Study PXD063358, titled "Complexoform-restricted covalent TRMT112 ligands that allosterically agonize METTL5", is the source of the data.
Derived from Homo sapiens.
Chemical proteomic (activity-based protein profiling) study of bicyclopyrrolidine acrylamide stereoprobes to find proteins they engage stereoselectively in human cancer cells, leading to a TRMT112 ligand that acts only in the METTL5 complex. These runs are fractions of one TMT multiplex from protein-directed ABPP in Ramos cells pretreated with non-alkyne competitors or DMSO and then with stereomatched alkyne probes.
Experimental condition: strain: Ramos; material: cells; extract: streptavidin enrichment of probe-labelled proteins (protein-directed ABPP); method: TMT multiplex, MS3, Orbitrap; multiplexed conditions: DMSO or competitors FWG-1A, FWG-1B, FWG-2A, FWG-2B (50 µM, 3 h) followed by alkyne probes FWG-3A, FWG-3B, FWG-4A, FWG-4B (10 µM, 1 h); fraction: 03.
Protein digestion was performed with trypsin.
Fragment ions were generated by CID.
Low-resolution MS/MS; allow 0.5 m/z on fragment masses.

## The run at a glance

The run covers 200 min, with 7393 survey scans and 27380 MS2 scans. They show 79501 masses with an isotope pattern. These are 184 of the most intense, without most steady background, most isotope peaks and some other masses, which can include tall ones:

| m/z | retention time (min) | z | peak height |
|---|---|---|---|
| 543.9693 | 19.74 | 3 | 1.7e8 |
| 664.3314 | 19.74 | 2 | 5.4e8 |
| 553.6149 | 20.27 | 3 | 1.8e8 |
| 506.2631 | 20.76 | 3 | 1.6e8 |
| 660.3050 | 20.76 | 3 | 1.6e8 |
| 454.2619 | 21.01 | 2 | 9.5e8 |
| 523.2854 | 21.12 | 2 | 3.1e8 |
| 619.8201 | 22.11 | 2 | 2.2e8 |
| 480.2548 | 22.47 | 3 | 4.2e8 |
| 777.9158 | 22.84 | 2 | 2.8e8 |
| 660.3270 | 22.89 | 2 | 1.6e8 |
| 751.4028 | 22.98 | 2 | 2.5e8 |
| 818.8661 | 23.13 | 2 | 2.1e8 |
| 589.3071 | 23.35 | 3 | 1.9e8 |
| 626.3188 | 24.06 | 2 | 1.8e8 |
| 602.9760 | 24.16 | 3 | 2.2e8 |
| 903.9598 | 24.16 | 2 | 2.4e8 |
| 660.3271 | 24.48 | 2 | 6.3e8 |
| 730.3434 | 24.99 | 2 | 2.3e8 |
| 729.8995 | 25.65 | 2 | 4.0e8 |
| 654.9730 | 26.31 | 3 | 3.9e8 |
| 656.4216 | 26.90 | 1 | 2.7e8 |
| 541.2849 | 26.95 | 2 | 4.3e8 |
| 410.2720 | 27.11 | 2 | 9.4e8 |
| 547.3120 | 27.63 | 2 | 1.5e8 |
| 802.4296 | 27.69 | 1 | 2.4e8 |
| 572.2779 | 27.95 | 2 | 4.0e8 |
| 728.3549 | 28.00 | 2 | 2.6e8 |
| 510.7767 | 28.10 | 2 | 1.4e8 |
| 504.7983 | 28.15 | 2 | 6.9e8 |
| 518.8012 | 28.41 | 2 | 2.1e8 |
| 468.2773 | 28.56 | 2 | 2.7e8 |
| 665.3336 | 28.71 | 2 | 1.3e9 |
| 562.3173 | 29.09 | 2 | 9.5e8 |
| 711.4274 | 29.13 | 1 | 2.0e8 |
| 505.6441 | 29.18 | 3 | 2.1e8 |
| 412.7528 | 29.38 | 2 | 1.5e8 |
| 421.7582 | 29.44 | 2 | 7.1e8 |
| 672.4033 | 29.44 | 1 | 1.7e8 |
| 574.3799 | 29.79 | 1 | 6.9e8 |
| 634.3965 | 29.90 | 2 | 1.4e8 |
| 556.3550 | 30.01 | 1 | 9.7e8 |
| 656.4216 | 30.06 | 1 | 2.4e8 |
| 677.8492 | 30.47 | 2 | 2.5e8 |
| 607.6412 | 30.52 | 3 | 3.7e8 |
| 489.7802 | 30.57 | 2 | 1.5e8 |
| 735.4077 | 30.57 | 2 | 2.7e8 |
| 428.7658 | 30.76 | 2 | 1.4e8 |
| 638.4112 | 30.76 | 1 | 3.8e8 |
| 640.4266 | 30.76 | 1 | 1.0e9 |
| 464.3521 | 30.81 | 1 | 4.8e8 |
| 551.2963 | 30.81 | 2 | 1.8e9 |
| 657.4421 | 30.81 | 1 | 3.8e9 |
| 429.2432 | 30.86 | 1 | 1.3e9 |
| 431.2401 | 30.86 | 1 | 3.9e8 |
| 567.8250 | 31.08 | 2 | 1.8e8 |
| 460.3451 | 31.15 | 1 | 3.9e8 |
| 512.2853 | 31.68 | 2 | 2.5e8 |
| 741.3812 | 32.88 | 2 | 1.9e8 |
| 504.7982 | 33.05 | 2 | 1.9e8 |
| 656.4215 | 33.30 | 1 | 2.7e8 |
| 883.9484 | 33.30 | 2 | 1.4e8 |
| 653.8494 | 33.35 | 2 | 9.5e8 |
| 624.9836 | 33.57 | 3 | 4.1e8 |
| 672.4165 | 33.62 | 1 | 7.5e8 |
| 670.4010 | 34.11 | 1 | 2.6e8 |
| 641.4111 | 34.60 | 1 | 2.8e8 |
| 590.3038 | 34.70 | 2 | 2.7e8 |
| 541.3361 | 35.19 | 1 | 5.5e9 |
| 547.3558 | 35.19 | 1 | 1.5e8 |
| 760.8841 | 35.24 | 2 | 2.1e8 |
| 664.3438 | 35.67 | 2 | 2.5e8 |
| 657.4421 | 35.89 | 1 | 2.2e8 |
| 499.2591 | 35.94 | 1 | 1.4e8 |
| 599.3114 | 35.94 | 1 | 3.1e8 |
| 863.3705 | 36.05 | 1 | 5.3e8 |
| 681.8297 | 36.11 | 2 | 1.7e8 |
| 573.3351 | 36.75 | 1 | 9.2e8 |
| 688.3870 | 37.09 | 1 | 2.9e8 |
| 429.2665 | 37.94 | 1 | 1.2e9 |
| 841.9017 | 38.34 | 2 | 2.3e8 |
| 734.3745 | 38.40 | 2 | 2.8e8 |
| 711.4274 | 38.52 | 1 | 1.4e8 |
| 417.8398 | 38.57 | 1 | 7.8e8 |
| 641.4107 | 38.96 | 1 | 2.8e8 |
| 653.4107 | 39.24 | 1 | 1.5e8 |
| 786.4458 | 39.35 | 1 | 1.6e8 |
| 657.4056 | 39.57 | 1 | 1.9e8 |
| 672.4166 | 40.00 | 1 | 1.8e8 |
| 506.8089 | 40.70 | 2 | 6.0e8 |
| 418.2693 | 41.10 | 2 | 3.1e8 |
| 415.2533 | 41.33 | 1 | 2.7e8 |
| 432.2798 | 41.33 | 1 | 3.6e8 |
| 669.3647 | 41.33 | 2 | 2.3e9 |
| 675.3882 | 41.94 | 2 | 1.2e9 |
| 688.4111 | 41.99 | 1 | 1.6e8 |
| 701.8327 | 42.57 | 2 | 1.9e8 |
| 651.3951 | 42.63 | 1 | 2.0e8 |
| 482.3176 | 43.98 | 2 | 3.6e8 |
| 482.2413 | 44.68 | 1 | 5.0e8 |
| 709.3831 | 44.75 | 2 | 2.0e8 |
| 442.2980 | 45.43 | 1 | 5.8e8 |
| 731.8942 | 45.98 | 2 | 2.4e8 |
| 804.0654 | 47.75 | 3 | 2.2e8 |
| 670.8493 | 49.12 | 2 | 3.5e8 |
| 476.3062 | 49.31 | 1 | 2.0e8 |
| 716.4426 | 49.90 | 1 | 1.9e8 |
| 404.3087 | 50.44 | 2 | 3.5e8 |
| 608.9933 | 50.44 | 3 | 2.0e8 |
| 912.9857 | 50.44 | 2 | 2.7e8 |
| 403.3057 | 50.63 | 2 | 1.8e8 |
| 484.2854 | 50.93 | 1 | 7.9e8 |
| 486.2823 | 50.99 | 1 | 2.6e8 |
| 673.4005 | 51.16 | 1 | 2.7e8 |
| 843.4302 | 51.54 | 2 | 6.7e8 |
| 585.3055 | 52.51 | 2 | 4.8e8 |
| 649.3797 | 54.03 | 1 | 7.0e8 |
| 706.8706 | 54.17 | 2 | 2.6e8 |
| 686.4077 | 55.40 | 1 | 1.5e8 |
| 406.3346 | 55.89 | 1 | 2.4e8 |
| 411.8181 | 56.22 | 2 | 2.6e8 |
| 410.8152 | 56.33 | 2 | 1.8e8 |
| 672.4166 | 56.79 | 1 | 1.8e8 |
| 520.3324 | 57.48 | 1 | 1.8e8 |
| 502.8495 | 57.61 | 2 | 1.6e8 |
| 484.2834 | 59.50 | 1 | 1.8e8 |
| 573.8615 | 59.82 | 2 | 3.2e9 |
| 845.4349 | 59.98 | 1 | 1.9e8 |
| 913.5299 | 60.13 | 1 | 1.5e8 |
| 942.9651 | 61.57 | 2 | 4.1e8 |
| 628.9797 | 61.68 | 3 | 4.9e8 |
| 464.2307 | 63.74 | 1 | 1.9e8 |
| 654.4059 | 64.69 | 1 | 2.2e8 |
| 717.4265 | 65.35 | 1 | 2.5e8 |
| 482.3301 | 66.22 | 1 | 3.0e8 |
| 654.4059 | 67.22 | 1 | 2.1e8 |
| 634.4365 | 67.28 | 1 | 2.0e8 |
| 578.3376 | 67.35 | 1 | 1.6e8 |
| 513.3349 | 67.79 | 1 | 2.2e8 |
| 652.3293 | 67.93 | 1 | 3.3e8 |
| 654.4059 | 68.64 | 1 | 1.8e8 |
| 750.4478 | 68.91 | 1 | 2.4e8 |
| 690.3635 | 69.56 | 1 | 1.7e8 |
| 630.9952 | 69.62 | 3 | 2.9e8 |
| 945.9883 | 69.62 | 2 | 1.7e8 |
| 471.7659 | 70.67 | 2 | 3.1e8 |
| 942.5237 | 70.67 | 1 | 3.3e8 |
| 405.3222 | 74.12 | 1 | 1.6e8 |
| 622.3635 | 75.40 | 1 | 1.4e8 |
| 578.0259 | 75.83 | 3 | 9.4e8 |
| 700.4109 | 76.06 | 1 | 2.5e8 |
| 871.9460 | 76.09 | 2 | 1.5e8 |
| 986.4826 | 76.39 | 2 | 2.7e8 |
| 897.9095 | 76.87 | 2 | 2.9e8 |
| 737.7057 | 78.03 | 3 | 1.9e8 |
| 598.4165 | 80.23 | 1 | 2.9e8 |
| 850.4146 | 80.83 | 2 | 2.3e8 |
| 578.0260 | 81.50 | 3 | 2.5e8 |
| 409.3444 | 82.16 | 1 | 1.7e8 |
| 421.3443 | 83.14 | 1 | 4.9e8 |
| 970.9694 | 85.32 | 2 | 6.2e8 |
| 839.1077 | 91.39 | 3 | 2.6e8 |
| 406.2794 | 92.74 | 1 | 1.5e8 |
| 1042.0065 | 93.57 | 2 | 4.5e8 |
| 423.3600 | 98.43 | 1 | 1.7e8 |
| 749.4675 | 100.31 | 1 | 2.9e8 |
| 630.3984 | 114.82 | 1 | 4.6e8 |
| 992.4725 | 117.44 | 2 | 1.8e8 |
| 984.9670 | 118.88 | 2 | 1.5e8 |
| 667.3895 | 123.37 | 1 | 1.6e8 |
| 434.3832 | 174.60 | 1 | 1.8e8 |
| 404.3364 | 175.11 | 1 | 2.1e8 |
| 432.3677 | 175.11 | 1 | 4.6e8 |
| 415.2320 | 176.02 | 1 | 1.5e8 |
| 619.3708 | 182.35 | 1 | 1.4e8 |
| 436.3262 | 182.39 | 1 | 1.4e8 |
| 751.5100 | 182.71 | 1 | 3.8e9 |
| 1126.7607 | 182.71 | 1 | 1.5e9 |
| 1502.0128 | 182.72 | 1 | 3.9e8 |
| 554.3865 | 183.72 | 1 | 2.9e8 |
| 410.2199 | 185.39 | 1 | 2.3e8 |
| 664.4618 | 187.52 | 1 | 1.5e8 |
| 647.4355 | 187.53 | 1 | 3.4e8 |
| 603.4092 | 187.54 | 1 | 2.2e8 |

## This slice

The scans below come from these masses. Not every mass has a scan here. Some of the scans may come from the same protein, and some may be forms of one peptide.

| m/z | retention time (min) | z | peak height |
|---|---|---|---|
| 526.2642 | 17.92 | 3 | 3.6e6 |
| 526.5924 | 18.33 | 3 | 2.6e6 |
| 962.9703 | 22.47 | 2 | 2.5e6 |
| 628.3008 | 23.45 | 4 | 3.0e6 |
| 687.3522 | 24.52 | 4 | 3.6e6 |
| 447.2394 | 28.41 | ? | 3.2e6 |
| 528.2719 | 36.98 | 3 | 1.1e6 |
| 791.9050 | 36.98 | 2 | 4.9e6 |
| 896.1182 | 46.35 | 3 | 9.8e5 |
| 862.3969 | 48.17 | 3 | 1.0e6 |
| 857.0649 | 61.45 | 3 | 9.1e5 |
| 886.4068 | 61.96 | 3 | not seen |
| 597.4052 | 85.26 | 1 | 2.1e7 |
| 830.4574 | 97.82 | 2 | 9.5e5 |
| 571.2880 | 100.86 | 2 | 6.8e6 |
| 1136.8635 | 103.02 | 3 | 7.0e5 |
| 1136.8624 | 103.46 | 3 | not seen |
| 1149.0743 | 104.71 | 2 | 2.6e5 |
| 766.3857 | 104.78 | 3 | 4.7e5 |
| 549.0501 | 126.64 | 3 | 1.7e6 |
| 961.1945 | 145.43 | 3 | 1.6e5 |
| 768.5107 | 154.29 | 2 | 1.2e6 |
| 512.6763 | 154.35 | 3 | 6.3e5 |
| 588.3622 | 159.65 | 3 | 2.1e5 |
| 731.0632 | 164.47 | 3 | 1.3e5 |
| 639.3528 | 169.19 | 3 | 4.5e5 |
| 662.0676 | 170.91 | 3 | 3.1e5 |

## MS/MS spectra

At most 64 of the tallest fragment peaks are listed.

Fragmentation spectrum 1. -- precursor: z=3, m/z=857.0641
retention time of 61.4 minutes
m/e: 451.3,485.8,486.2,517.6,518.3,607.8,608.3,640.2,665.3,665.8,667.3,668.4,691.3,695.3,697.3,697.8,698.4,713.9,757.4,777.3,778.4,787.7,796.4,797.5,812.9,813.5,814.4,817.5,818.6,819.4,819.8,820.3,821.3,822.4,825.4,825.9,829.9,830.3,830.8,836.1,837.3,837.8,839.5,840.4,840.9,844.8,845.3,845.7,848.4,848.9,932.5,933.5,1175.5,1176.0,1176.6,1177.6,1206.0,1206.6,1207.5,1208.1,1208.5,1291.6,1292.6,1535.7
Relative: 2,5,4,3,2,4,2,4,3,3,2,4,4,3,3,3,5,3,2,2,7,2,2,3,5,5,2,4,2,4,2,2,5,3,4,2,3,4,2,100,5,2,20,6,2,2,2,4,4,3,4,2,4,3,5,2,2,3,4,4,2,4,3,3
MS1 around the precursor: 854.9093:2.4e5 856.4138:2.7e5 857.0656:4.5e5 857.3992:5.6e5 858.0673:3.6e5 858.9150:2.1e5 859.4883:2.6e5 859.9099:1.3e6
Peak labels:
y12(2+): 697.3
b5: 817.5
b5 13C: 818.6
y14(2+): 819.4
b6: 932.5
b6 13C: 933.5
b8: 1176.6
b8 13C: 1177.6
b9: 1291.6
b9 13C: 1292.6
b11: 1535.7
Call: [TMTpro]-GIINDDEDDEDLM[Oxidation]MASGRPR
ID confidence: more likely than not
Other contenders: [TMTpro]-GIINDDEDDEDLMM[Oxidation]ASGRPR, less likely
The peaks do not settle the modification site.

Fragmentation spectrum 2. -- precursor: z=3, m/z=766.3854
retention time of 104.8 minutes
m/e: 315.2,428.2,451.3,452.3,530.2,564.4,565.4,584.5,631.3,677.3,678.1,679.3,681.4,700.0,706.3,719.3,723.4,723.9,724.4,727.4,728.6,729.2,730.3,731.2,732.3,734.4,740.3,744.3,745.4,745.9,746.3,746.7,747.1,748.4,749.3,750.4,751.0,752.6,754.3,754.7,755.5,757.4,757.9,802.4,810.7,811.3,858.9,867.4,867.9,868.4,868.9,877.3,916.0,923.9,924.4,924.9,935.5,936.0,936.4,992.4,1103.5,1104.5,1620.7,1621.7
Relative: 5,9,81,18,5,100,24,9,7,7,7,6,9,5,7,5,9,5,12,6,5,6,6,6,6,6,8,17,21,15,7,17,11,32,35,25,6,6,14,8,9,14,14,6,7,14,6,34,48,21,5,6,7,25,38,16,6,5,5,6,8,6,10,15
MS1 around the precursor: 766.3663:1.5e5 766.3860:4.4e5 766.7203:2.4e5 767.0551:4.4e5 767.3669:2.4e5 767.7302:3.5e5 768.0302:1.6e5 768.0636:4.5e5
Peak labels:
b3: 315.2
b4: 428.2
y1: 451.3
y1 13C: 452.3
y2: 564.4
y2 13C: 565.4
y3: 677.3
b7-17: 727.4
y10(2+): 729.2
b7: 744.3
b16(2+): 867.9
b17(2+): 924.4
y14(2+): 935.5
b10: 1103.5
b10 13C: 1104.5
b15: 1620.7
Call: SNILSDNPDFSDEADIIK[TMTpro]
ID confidence: almost certain

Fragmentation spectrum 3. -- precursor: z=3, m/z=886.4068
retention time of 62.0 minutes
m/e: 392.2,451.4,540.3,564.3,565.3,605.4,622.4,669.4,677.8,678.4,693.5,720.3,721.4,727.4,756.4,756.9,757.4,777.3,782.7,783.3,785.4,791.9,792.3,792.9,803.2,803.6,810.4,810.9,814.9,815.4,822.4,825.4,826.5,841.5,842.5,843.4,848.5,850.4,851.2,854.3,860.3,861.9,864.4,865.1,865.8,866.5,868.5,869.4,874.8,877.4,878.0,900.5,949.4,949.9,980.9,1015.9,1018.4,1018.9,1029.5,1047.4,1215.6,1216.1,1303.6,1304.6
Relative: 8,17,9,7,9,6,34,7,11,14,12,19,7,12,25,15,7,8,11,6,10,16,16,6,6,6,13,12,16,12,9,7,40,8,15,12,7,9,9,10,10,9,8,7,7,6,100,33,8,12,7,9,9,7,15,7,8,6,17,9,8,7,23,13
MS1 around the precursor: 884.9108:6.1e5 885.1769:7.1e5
Peak labels:
b1: 392.2
y1: 451.4
b3: 564.3
y2: 565.3
y3-17: 605.4
y3: 622.4
y9(2+): 677.8
b4: 727.4
b11-18(2+): 756.4
y4: 785.4
b12(2+): 814.9
b5: 826.5
y5: 900.5
b15(2+): 1018.4
y6: 1029.5
y15(2+) or b16(2+): 1047.4
b9: 1303.6
b9 13C: 1304.6
Call: [TMTpro]-SGDYVSC[Carbamidomethyl]DDPEVEDYGNK[TMTpro]
ID confidence: almost certain

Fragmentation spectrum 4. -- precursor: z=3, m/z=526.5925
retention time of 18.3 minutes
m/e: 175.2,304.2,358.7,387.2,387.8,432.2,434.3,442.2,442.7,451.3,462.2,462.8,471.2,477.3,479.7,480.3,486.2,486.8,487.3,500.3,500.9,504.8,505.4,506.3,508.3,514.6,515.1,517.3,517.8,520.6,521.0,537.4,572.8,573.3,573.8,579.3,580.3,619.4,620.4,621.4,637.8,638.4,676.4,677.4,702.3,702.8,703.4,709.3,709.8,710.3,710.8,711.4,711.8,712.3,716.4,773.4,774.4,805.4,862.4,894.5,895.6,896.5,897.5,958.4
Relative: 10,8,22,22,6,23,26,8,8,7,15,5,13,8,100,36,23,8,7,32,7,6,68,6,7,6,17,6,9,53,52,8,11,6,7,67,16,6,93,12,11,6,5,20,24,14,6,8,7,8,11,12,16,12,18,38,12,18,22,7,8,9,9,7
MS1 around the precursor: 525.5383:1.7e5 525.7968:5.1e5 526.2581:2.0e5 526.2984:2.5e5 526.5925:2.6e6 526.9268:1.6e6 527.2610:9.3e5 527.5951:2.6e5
Peak labels:
y1: 175.2
y2: 304.2
y5(2+) or y9(3+): 358.7
y6(2+): 387.2
y3: 432.2
b1: 434.3
y7-18(2+): 442.2
y7(2+): 451.3
a2: 477.3
y8(2+): 479.7
b7(2+): 500.3
b2: 505.4
b2 13C: 506.3
precursor-18(3+): 520.6
y9(2+): 537.4
y10(2+): 572.8
y4: 579.3
y4 13C: 580.3
b3: 620.4
b3 13C: 621.4
b9(2+): 637.8
b4: 677.4
b10(2+): 702.3
y5: 716.4
y6: 773.4
y6 13C: 774.4
b5: 805.4
b6: 862.4
y8: 958.4
Call: [TMTpro]-EAN[Deamidated]GQGHFQER
ID confidence: almost certain

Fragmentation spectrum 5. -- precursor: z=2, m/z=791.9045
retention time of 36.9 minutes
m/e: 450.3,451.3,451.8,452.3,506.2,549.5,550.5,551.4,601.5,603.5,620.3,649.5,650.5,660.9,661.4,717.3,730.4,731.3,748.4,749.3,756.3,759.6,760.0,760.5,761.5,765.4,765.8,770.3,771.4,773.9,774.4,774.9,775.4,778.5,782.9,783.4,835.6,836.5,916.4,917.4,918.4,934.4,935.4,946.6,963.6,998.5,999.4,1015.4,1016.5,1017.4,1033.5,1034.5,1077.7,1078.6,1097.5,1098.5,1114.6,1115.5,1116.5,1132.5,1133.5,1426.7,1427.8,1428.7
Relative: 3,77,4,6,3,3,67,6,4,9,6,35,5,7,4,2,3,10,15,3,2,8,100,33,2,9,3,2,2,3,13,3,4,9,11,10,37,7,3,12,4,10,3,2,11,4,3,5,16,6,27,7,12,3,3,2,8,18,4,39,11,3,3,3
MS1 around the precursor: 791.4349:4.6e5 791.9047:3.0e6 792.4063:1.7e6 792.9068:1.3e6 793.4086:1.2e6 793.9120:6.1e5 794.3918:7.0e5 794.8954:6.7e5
Peak labels:
y1: 451.3
b4: 506.2
y2: 550.5
y2 13C: 551.4
y8(2+): 603.5
b5: 620.3
y3: 649.5
y3 13C: 650.5
y9(2+): 660.9
b6-18: 730.4
b6-17: 731.3
b6: 748.4
b6 13C: 749.3
y4-18: 760.5
y4: 778.5
precursor-18(2+): 782.9
y5: 835.6
y5 13C: 836.5
b8-18: 916.4
b8-17: 917.4
b8-17 13C: 918.4
b8: 934.4
b8 13C: 935.4
y6-17: 946.6
y6: 963.6
b9-18: 1015.4
b9-17: 1016.5
b9-17 13C: 1017.4
b9: 1033.5
b9 13C: 1034.5
y7: 1077.7
y7 13C: 1078.6
b10-18: 1114.6
b10-17: 1115.5
b10-17 13C: 1116.5
b10: 1132.5
b10 13C: 1133.5
Call: DFDQNQGEVVK[TMTpro]
ID confidence: almost certain

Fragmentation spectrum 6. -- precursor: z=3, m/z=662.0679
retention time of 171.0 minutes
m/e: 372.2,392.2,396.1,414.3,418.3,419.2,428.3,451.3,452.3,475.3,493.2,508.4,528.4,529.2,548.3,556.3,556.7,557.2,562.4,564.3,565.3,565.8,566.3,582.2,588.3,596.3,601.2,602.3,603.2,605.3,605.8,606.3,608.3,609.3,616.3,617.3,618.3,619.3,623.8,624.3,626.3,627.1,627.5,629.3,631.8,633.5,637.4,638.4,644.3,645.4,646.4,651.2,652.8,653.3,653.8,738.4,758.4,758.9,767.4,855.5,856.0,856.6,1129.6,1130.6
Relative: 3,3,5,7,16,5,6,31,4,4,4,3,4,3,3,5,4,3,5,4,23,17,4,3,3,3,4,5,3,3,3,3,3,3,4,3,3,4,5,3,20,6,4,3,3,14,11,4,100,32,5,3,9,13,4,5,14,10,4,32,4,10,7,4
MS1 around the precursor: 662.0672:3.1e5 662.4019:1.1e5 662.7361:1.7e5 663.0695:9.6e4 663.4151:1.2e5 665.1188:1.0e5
Peak labels:
b1: 418.3
b1 13C: 419.2
b5(2+): 428.3
y1: 451.3
y1 13C: 452.3
y6(2+): 565.3
y2: 637.4
y2 13C: 638.4
y3: 738.4
b10-18(2+): 758.4
b10(2+): 767.4
b5: 855.5
y6: 1129.6
y6 13C: 1130.6
Call: [TMTpro]-LVQPIPFFTWK[TMTpro]
ID confidence: almost certain

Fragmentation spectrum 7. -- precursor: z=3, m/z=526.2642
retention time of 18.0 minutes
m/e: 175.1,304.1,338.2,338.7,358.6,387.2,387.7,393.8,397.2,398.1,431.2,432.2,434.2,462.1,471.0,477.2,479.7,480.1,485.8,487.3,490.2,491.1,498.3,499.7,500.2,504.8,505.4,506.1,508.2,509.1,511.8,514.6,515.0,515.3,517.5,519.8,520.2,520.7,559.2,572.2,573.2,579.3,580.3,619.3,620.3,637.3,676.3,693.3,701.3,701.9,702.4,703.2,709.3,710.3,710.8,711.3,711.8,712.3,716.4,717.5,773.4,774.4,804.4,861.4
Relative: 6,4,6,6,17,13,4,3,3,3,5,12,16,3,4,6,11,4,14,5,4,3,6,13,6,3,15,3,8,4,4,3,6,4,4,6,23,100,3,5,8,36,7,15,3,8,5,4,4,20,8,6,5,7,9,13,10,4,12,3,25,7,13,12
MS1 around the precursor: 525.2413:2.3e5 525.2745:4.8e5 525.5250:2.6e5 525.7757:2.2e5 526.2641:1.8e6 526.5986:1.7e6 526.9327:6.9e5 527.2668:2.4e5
Compared with scan 4, the neutral mass is about 0.98 Da lighter. The peaks in common include that scan's y1, y2, y3, y4, y5, y6, y6(2+) and y8(2+).
Peak labels:
y1: 175.1
y2: 304.1
y5(2+): 358.6
y6(2+): 387.2
b6(2+): 431.2
y3: 432.2
b1: 434.2
y8(2+): 479.7
b2-18: 487.3
b7(2+): 499.7
b2: 505.4
precursor-18(3+): 520.7
y10(2+): 572.2
y4: 579.3
y4 13C: 580.3
b3: 619.3
b3 13C: 620.3
b9(2+): 637.3
b4: 676.3
b10(2+): 701.9
y5: 716.4
y5 13C: 717.5
y6: 773.4
y6 13C: 774.4
b5: 804.4
b6: 861.4
Call: [TMTpro]-EANGQGHFQER
ID confidence: almost certain

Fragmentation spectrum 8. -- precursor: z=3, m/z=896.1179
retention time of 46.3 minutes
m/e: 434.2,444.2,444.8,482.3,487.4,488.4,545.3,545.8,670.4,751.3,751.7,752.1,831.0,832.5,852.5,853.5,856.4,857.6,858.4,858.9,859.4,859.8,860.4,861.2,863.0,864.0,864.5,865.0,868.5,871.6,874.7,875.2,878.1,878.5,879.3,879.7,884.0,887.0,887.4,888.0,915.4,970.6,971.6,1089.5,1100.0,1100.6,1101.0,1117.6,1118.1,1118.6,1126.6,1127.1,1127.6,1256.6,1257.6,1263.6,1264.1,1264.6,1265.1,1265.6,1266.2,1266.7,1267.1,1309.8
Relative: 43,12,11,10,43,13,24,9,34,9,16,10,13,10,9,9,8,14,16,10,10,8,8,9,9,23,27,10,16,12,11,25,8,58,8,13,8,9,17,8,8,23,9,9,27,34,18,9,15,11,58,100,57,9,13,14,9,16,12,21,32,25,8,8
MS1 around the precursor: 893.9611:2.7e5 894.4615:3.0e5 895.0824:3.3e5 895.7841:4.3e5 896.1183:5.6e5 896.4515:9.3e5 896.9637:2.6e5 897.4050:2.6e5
Peak labels:
b1: 434.2
y5: 487.4
y5 13C: 488.4
y10(2+): 545.3
b11(2+): 670.4
b6: 857.6
y17(2+): 858.4
y8: 887.4
b7: 970.6
b7 13C: 971.6
y10: 1089.5
b19(2+): 1100.0
y23(2+): 1126.6
Call: [TMTpro]-EPPASALPGSQAADSDREDAAVAR selected as M+1
ID confidence: highly likely

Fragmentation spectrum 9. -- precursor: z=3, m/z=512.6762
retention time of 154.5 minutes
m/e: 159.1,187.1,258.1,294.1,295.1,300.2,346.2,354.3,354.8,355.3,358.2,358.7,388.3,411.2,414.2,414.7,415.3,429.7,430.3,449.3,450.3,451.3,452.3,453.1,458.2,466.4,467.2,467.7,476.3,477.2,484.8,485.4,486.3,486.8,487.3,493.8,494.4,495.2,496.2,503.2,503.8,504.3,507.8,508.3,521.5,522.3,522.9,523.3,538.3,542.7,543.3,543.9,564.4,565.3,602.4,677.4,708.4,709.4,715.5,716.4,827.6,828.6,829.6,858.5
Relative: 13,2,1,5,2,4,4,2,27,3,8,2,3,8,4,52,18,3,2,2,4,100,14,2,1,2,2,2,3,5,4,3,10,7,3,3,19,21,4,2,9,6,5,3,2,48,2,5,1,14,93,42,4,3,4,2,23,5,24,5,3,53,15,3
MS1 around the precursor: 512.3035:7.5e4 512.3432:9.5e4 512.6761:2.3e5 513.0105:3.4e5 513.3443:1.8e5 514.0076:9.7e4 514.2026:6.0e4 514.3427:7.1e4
Peak labels:
immonium W: 159.1
y3(2+): 354.8
b4(2+): 358.2
y4(2+): 411.2
b5(2+): 414.7
y1: 451.3
y1 13C: 452.3
b6(2+): 507.8
y2: 522.3
b7(2+): 543.3
b3: 602.4
y3: 708.4
y3 13C: 709.4
b4: 715.5
b4 13C: 716.4
b5: 828.6
b5 13C: 829.6
Call: [TMTpro]-ALIIIWAK[TMTpro]
ID confidence: almost certain

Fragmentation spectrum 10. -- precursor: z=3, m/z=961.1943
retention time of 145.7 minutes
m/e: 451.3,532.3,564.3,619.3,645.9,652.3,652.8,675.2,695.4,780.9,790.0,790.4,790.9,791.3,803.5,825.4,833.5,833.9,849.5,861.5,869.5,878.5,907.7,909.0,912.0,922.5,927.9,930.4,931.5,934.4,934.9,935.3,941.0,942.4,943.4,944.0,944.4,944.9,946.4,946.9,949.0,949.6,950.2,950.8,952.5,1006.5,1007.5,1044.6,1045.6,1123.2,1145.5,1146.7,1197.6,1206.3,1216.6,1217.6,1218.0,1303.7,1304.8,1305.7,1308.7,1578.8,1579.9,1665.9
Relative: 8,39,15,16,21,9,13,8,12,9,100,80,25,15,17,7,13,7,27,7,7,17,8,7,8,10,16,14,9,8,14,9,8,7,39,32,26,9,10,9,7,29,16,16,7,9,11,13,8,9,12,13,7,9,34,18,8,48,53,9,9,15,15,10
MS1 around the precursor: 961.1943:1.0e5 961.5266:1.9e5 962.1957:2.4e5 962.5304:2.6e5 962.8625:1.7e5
Peak labels:
y4: 532.3
y5: 619.3
y12(2+): 652.8
b12-18(2+): 780.9
b12(2+): 790.0
b5: 803.5
b13(2+): 833.5
y8-17: 861.5
y8: 878.5
y9: 1006.5
b7: 1044.6
b7 13C: 1045.6
b19-18(2+): 1123.2
b8: 1145.5
y11: 1216.6
y11 13C: 1217.6
y12: 1303.7
b9: 1308.7
b12: 1578.8
b12 13C: 1579.9
b13: 1665.9
Call: [TMTpro]-AVSLQQLTYGNVSPIQTSASPLFR
ID confidence: almost certain

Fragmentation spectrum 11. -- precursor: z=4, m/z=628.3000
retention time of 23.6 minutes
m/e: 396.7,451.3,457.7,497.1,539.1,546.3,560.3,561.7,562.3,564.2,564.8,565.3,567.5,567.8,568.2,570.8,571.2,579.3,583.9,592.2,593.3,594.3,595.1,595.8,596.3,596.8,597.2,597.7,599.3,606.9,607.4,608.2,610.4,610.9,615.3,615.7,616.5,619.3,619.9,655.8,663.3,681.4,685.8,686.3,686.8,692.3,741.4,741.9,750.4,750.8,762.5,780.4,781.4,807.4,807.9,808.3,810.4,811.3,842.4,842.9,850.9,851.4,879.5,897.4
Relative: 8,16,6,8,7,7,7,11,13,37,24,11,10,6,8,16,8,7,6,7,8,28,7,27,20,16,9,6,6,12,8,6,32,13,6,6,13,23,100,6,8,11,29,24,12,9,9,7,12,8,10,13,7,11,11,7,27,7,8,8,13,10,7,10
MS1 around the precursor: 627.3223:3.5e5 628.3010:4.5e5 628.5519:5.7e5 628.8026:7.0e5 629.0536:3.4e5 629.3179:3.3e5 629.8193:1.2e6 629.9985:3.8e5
Peak labels:
a2: 451.3
y5: 546.3
y10(2+): 564.2
b3: 594.3
b3 13C: 595.1
y11-18(2+): 619.9
b4-18: 663.3
b4: 681.4
y12(2+): 685.8
b10(2+): 692.3
y13(2+): 750.4
y7: 780.4
y7 13C: 781.4
y14(2+): 807.4
b5: 810.4
b5 13C: 811.3
y15(2+): 850.9
b6-18: 879.5
b6: 897.4
Call: [TMTpro]-SSDSESNENEPHLPHGVSQR
ID confidence: highly likely

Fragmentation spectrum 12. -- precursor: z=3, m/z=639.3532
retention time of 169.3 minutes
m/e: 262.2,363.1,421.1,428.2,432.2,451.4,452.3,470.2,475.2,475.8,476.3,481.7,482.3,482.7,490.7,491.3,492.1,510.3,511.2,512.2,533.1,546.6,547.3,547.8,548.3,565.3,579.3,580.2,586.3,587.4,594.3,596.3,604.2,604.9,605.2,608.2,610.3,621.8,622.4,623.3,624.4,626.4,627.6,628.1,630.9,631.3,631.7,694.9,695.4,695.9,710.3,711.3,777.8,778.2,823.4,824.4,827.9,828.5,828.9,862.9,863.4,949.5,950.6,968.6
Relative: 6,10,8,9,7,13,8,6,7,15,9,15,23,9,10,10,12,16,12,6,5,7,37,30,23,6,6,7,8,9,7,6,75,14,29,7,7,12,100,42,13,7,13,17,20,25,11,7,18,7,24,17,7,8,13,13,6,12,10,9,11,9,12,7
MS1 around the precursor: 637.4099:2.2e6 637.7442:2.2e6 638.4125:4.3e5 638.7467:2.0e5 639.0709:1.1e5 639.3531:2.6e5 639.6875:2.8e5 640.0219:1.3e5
Peak labels:
y2: 262.2
y3: 363.1
b7(2+): 490.7
y4: 510.3
b8(2+): 547.3
y11(2+) or b9(2+): 604.2
a3: 610.3
b11-18(2+): 694.9
y6: 710.3
y7: 823.4
b13(2+): 828.5
Call: [TMTpro]-FADAASLLLSLM[Oxidation]TSR
ID confidence: almost certain

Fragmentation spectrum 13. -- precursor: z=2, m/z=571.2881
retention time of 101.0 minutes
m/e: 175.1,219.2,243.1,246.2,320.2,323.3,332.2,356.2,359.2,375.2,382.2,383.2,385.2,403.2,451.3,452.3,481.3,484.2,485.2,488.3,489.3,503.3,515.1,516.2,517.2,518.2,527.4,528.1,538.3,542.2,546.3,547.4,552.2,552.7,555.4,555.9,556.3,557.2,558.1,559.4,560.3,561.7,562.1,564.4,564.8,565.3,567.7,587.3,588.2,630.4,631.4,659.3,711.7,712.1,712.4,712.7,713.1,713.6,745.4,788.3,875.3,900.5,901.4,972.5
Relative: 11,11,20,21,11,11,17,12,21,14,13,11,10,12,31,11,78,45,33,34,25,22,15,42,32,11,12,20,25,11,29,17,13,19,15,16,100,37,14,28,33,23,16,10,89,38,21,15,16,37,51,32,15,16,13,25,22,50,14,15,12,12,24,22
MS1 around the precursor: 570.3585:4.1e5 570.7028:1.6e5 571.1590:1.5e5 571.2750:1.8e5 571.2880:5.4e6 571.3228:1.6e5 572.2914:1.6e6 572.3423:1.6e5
Peak labels: none
Call: no peptide assigned

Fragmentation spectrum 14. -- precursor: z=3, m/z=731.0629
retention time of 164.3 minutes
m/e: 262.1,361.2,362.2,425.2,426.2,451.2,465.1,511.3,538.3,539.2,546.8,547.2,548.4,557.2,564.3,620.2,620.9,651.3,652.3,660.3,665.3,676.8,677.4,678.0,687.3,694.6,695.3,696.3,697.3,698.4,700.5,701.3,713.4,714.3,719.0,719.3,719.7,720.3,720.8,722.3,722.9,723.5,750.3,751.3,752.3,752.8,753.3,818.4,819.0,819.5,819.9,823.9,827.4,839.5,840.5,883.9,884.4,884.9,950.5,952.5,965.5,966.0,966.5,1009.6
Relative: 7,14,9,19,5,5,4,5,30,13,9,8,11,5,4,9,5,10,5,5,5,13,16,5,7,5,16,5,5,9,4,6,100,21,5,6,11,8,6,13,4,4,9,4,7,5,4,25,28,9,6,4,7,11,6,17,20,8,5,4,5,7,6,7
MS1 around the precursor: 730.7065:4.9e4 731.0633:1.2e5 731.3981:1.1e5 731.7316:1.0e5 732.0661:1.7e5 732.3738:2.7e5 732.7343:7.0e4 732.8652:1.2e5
Peak labels:
y2: 262.1
y3: 425.2
y3 13C: 426.2
y4: 538.3
y4 13C: 539.2
b9(2+): 546.8
b10(2+): 620.2
y5: 651.3
y5 13C: 652.3
b11(2+): 676.8
y13(2+): 713.4
b12(2+): 720.3
y6: 752.3
b14-18(2+): 818.4
y7: 839.5
y7 13C: 840.5
b15(2+): 884.4
b7: 950.5
y8: 952.5
Call: [TMTpro]-AMTTGAIAAM[Oxidation]LSTILYSR
ID confidence: almost certain

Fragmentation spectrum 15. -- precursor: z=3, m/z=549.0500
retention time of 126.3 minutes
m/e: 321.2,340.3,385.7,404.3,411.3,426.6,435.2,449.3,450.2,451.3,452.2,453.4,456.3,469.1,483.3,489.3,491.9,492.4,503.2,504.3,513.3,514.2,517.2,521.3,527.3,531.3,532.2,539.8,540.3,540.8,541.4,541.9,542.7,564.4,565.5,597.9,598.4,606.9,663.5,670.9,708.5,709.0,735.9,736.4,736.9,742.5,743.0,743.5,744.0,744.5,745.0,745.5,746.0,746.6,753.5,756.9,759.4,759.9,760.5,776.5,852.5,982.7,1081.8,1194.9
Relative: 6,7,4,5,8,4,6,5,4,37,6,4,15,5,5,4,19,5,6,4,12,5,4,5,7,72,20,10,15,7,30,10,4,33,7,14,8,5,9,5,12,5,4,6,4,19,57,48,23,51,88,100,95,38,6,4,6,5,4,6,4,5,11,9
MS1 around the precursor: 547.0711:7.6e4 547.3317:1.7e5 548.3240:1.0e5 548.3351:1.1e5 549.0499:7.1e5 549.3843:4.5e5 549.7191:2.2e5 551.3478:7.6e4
Peak labels:
b4(2+): 385.7
b1: 404.3
y1: 451.3
y1 13C: 452.2
b6(2+): 491.9
b7(2+): 541.4
y2: 564.4
y2 13C: 565.5
b8(2+): 597.9
y3: 663.5
a4: 742.5
b4-17: 753.5
y4: 776.5
b6: 982.7
b7: 1081.8
b8: 1194.9
Call: [TMTpro]-VRPLVLVIK[TMTpro]
ID confidence: almost certain

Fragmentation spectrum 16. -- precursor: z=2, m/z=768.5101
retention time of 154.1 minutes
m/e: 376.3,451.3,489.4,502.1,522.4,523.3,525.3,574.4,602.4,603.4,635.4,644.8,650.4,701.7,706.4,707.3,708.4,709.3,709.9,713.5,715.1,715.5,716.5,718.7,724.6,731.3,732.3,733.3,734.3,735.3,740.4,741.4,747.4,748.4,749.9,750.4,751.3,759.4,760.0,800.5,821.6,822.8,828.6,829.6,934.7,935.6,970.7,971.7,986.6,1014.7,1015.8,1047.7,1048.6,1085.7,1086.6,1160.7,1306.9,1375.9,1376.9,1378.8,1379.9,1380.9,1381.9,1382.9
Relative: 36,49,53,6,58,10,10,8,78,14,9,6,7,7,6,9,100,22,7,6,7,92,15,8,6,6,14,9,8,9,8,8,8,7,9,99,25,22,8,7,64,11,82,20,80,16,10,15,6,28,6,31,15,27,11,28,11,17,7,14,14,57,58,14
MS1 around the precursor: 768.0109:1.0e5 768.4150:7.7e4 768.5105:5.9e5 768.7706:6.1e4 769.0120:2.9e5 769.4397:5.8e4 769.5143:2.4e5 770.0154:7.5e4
Same neutral mass as scan 9, in a different charge state and at about the same time. Recurring here: scan 9's b3, b4, b5, y1, y2 and y3.
Peak labels:
b1: 376.3
y1: 451.3
b2: 489.4
y2: 522.4
y2 13C: 523.3
a3: 574.4
b3: 602.4
b3 13C: 603.4
y3: 708.4
y3 13C: 709.3
b4: 715.5
b4 13C: 716.5
precursor-18(2+): 759.4
y4: 821.6
y4 13C: 822.8
b5: 828.6
b5 13C: 829.6
y5: 934.7
y5 13C: 935.6
a6: 986.6
b6: 1014.7
b6 13C: 1015.8
y6: 1047.7
y6 13C: 1048.6
b7: 1085.7
b7 13C: 1086.6
y7: 1160.7
Call: [TMTpro]-ALIIIWAK[TMTpro]
ID confidence: almost certain

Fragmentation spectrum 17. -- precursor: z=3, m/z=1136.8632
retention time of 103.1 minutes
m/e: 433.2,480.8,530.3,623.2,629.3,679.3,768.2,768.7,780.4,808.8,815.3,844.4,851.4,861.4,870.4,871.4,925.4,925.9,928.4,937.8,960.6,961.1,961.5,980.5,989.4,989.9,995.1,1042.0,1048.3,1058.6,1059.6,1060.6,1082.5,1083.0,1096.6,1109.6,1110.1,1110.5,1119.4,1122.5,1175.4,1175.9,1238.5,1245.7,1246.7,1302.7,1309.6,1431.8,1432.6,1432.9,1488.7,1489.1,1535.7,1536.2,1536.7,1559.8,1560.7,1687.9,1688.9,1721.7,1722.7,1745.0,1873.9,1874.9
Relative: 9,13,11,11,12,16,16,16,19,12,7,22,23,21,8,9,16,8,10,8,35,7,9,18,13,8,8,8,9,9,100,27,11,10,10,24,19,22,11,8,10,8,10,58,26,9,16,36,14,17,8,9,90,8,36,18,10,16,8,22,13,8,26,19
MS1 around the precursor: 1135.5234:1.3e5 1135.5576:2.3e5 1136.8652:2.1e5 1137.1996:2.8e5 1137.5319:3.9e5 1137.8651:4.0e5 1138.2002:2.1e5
Peak labels:
y4: 433.2
b6(2+): 480.8
b7(2+): 530.3
y6: 679.3
b12(2+): 780.4
b5-17 or b14(2+): 844.4
y8: 851.4
b5 or y16(2+): 861.4
y18(2+): 925.4
b16(2+): 937.8
b6: 960.6
y19(2+): 961.1
y9: 980.5
y20(2+): 989.4
b7: 1059.6
b7 13C: 1060.6
y22(2+): 1082.5
y10: 1109.6
y23(2+): 1175.4
y11: 1238.5
b8: 1245.7
b8 13C: 1246.7
b9: 1302.7
y12: 1309.6
b10: 1431.8
b10 13C: 1432.6
b26(2+): 1489.1
y14: 1535.7
b12: 1559.8
b12 13C: 1560.7
b14: 1687.9
b14 13C: 1688.9
y16: 1721.7
y16 13C: 1722.7
b15: 1745.0
b16: 1873.9
b16 13C: 1874.9
Call: [TMTpro]-AEVQEVVWGEGAGAGEPEAEEEGDFVNSGR
ID confidence: almost certain

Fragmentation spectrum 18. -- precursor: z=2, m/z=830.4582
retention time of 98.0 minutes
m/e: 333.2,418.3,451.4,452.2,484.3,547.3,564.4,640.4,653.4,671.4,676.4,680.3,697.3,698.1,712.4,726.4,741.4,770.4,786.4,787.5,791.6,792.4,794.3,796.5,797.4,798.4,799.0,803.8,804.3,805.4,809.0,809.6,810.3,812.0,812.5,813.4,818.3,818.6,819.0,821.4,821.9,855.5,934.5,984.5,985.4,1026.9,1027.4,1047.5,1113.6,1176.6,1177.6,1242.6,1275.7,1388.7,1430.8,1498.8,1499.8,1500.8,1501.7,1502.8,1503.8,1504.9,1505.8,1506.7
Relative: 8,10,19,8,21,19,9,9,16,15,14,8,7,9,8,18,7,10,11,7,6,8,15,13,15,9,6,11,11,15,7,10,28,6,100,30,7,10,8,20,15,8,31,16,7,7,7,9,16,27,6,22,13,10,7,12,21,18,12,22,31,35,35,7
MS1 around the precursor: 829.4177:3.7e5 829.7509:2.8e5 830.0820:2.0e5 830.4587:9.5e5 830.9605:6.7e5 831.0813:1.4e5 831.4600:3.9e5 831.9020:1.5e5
Peak labels:
b1: 418.3
y4: 484.3
b2: 547.3
b3: 676.4
y6: 726.4
b4: 805.4
precursor-18(2+): 821.4
y7: 855.5
b5: 934.5
y8: 984.5
y8 13C: 985.4
b6: 1047.5
y9: 1113.6
b7: 1176.6
b7 13C: 1177.6
y10: 1242.6
b8: 1275.7
b9: 1388.7
Call: [TMTpro]-LEEEELEVLPR
ID confidence: almost certain

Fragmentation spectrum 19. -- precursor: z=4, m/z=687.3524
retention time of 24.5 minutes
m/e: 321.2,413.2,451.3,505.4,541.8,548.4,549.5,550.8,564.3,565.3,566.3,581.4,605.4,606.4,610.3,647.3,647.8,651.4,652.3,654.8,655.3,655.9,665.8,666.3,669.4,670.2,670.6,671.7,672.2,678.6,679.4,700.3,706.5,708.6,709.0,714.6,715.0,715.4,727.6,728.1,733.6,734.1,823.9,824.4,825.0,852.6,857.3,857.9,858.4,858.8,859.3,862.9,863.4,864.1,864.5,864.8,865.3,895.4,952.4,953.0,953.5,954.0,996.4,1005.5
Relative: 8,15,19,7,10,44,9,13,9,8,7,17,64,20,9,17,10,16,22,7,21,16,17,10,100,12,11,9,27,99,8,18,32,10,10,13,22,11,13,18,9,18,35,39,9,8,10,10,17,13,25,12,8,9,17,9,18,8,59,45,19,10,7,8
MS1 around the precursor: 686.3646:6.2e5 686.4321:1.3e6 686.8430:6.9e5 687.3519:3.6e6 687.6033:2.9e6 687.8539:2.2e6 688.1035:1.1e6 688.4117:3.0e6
Peak labels:
y1: 451.3
b2: 505.4
y2: 548.4
y2 13C: 549.5
y3: 605.4
y3 13C: 606.4
y4: 706.5
b13(2+): 824.4
b6-18: 858.4
b16(2+): 952.4
b7: 1005.5
Call: [TMTpro]-AEGTVNEGRPESDAADHTGPK[TMTpro]
ID confidence: almost certain

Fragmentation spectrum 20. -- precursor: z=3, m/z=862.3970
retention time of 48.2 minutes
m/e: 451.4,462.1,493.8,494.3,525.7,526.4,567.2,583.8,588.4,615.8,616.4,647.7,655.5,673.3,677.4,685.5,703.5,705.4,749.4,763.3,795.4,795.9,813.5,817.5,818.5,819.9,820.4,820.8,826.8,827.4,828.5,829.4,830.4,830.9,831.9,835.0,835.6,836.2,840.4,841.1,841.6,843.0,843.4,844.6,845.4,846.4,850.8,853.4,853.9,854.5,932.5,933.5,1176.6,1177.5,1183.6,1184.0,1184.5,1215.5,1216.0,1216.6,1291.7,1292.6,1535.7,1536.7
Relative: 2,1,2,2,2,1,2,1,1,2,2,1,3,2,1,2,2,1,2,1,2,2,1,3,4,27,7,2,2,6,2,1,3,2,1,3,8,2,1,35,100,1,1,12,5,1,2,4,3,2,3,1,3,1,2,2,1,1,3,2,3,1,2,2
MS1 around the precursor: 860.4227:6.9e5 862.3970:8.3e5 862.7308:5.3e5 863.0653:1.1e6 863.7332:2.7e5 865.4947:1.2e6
Peak labels:
y9(2+): 525.7
b4-17: 685.5
b5: 817.5
y14-18(2+): 818.5
y14(2+): 827.4
b6: 932.5
b6 13C: 933.5
b8: 1176.6
b8 13C: 1177.5
b9: 1291.7
b9 13C: 1292.6
b11: 1535.7
b11 13C: 1536.7
Call: [TMTpro]-GIINDDEDDEDLM[Oxidation]M[Oxidation]ASGRPR
ID confidence: highly likely

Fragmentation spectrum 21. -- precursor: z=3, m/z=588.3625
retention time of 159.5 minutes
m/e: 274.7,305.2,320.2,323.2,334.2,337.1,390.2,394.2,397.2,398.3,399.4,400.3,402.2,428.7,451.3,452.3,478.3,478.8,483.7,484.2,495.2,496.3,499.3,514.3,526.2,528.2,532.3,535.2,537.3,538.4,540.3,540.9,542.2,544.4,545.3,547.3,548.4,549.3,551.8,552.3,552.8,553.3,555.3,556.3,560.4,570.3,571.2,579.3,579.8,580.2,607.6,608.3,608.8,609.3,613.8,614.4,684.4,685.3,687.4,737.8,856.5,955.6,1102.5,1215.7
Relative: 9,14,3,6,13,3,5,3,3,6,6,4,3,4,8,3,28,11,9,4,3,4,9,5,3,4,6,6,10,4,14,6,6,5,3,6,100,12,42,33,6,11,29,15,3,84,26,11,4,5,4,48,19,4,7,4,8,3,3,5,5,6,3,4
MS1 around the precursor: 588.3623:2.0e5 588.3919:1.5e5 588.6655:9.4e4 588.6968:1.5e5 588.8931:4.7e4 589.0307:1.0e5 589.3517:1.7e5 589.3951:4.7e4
Peak labels:
y2(2+): 274.7
b4(2+): 428.7
y1: 451.3
y1 13C: 452.3
b5(2+): 478.3
y2: 548.4
y2 13C: 549.3
b6(2+): 551.8
b7(2+): 608.3
b4: 856.5
b5: 955.6
b6: 1102.5
b7: 1215.7
Call: [TMTpro]-IYFQVFLPK[TMTpro]
ID confidence: almost certain

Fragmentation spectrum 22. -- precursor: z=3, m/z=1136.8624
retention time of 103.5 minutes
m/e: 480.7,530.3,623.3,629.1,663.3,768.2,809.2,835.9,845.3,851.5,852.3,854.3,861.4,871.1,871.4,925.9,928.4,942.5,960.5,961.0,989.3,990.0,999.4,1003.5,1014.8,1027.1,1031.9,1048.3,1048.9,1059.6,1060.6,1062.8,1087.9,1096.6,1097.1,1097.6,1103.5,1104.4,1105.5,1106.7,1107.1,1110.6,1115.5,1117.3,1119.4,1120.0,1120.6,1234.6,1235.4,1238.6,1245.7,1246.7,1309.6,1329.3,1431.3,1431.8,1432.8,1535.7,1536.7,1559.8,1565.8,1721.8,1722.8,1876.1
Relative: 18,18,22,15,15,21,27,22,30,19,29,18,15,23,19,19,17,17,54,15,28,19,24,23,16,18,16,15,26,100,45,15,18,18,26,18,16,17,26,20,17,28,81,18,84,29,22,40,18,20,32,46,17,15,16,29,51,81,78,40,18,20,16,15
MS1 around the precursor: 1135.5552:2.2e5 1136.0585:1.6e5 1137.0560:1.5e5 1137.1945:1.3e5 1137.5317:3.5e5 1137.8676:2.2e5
The same precursor as scan 17 and at about the same time. Recurring here: scan 17's y8, y11, y12, y14, y16, y18(2+), y19(2+) and y20(2+).
Peak labels:
b7(2+): 530.3
y8: 851.5
y16-18(2+): 852.3
y16(2+) or b5: 861.4
y18(2+): 925.9
b16-18(2+): 928.4
b6-18: 942.5
b6: 960.5
y19(2+): 961.0
y20(2+): 989.3
b7: 1059.6
b7 13C: 1060.6
y11: 1238.6
b8: 1245.7
y12: 1309.6
b10: 1431.8
y14: 1535.7
y14 13C: 1536.7
b12: 1559.8
y16: 1721.8
y16 13C: 1722.8
Call: [TMTpro]-AEVQEVVWGEGAGAGEPEAEEEGDFVNSGR
ID confidence: highly likely

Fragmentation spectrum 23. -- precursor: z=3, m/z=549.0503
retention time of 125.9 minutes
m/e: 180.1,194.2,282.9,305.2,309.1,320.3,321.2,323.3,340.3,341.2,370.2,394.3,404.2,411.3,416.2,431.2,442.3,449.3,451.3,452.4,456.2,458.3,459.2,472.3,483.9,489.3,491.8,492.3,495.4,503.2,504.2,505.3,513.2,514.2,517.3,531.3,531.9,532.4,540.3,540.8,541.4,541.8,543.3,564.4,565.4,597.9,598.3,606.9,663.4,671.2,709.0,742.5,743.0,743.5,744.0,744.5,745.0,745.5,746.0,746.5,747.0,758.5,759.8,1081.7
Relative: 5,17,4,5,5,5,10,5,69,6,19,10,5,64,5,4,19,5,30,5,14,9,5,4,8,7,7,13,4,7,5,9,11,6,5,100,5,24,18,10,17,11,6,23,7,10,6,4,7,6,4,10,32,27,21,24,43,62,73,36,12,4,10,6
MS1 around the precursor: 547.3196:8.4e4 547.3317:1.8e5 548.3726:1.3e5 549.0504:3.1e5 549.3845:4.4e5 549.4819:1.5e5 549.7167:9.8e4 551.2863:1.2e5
The same precursor as scan 15 and at about the same time. Recurring here: scan 15's b1, b6(2+), b7, b7(2+), b8(2+), y1, y2 and y3.
Peak labels:
y2(2+): 282.9
b1: 404.2
y1: 451.3
y1 13C: 452.4
b6(2+): 492.3
b7(2+): 541.8
y2: 564.4
y2 13C: 565.4
b8(2+): 597.9
y3: 663.4
b7: 1081.7
Call: [TMTpro]-VRPLVLVIK[TMTpro]
ID confidence: highly likely

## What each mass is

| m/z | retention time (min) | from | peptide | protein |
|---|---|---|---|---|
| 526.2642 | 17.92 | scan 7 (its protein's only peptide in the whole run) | [TMTpro]-EANGQGHFQER | DENND2D (rests on one peptide) |
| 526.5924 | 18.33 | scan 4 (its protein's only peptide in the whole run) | [TMTpro]-EAN[Deamidated]GQGHFQER | DENND2D (rests on one peptide) |
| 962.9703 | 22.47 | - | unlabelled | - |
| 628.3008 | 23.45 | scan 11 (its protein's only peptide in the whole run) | [TMTpro]-SSDSESNENEPHLPHGVSQR | ELAC2 (rests on one peptide) |
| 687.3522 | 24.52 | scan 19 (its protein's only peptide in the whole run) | [TMTpro]-AEGTVNEGRPESDAADHTGPK[TMTpro] | MALSU1 (rests on one peptide) |
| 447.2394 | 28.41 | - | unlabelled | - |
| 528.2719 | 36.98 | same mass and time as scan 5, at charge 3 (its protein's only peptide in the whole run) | DFDQNQGEVVK[TMTpro] | LCK (rests on one peptide) |
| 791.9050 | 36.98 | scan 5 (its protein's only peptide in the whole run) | DFDQNQGEVVK[TMTpro] | LCK (rests on one peptide) |
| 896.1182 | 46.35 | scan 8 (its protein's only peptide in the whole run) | [TMTpro]-EPPASALPGSQAADSDREDAAVAR selected as M+1 | SNAPC3 (rests on one peptide) |
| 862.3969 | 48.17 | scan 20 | [TMTpro]-GIINDDEDDEDLM[Oxidation]M[Oxidation]ASGRPR | WDHD1 |
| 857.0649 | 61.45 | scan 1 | [TMTpro]-GIINDDEDDEDLM[Oxidation]MASGRPR (site uncertain) | WDHD1 |
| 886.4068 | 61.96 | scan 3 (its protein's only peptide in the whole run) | [TMTpro]-SGDYVSC[Carbamidomethyl]DDPEVEDYGNK[TMTpro] | TTLL5 (rests on one peptide) |
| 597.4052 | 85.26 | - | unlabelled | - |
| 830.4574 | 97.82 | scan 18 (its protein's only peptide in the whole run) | [TMTpro]-LEEEELEVLPR | TRIM11 (rests on one peptide) |
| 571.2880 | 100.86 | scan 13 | unlabelled | - |
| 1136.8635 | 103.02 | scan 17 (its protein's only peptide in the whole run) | [TMTpro]-AEVQEVVWGEGAGAGEPEAEEEGDFVNSGR | SLC12A9 (rests on one peptide) |
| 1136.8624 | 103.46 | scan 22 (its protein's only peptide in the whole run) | [TMTpro]-AEVQEVVWGEGAGAGEPEAEEEGDFVNSGR | SLC12A9 (rests on one peptide) |
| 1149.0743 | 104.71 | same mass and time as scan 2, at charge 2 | SNILSDNPDFSDEADIIK[TMTpro] | WDHD1 |
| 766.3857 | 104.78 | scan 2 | SNILSDNPDFSDEADIIK[TMTpro] | WDHD1 |
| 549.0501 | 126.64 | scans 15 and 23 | [TMTpro]-VRPLVLVIK[TMTpro] | TENT2 |
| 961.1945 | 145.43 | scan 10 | [TMTpro]-AVSLQQLTYGNVSPIQTSASPLFR | TENT2 |
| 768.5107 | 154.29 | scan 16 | [TMTpro]-ALIIIWAK[TMTpro] | GEMIN4 |
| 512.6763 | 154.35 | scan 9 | [TMTpro]-ALIIIWAK[TMTpro] | GEMIN4 |
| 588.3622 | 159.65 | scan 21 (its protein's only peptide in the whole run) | [TMTpro]-IYFQVFLPK[TMTpro] | ZFAND1 (rests on one peptide) |
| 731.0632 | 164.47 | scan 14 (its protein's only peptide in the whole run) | [TMTpro]-AMTTGAIAAM[Oxidation]LSTILYSR | PSMB1 (rests on one peptide) |
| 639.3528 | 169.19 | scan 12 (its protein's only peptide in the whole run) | [TMTpro]-FADAASLLLSLM[Oxidation]TSR | NUP85 (rests on one peptide) |
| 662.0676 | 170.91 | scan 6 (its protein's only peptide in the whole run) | [TMTpro]-LVQPIPFFTWK[TMTpro] | CABIN1 (rests on one peptide) |

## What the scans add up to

- Scans 1, 2 and 20: 2 peptides of WD repeat and HMG-box DNA-binding protein 1 (WDHD1, O75717). These scans cover residues 352-371 and 1031-1048 of its 1129 residues.
- Scans 10, 15 and 23: 2 peptides of Poly(A) RNA polymerase GLD2 (TENT2, Q6PIY7). These scans cover residues 50-73 and 304-312 of its 484 residues.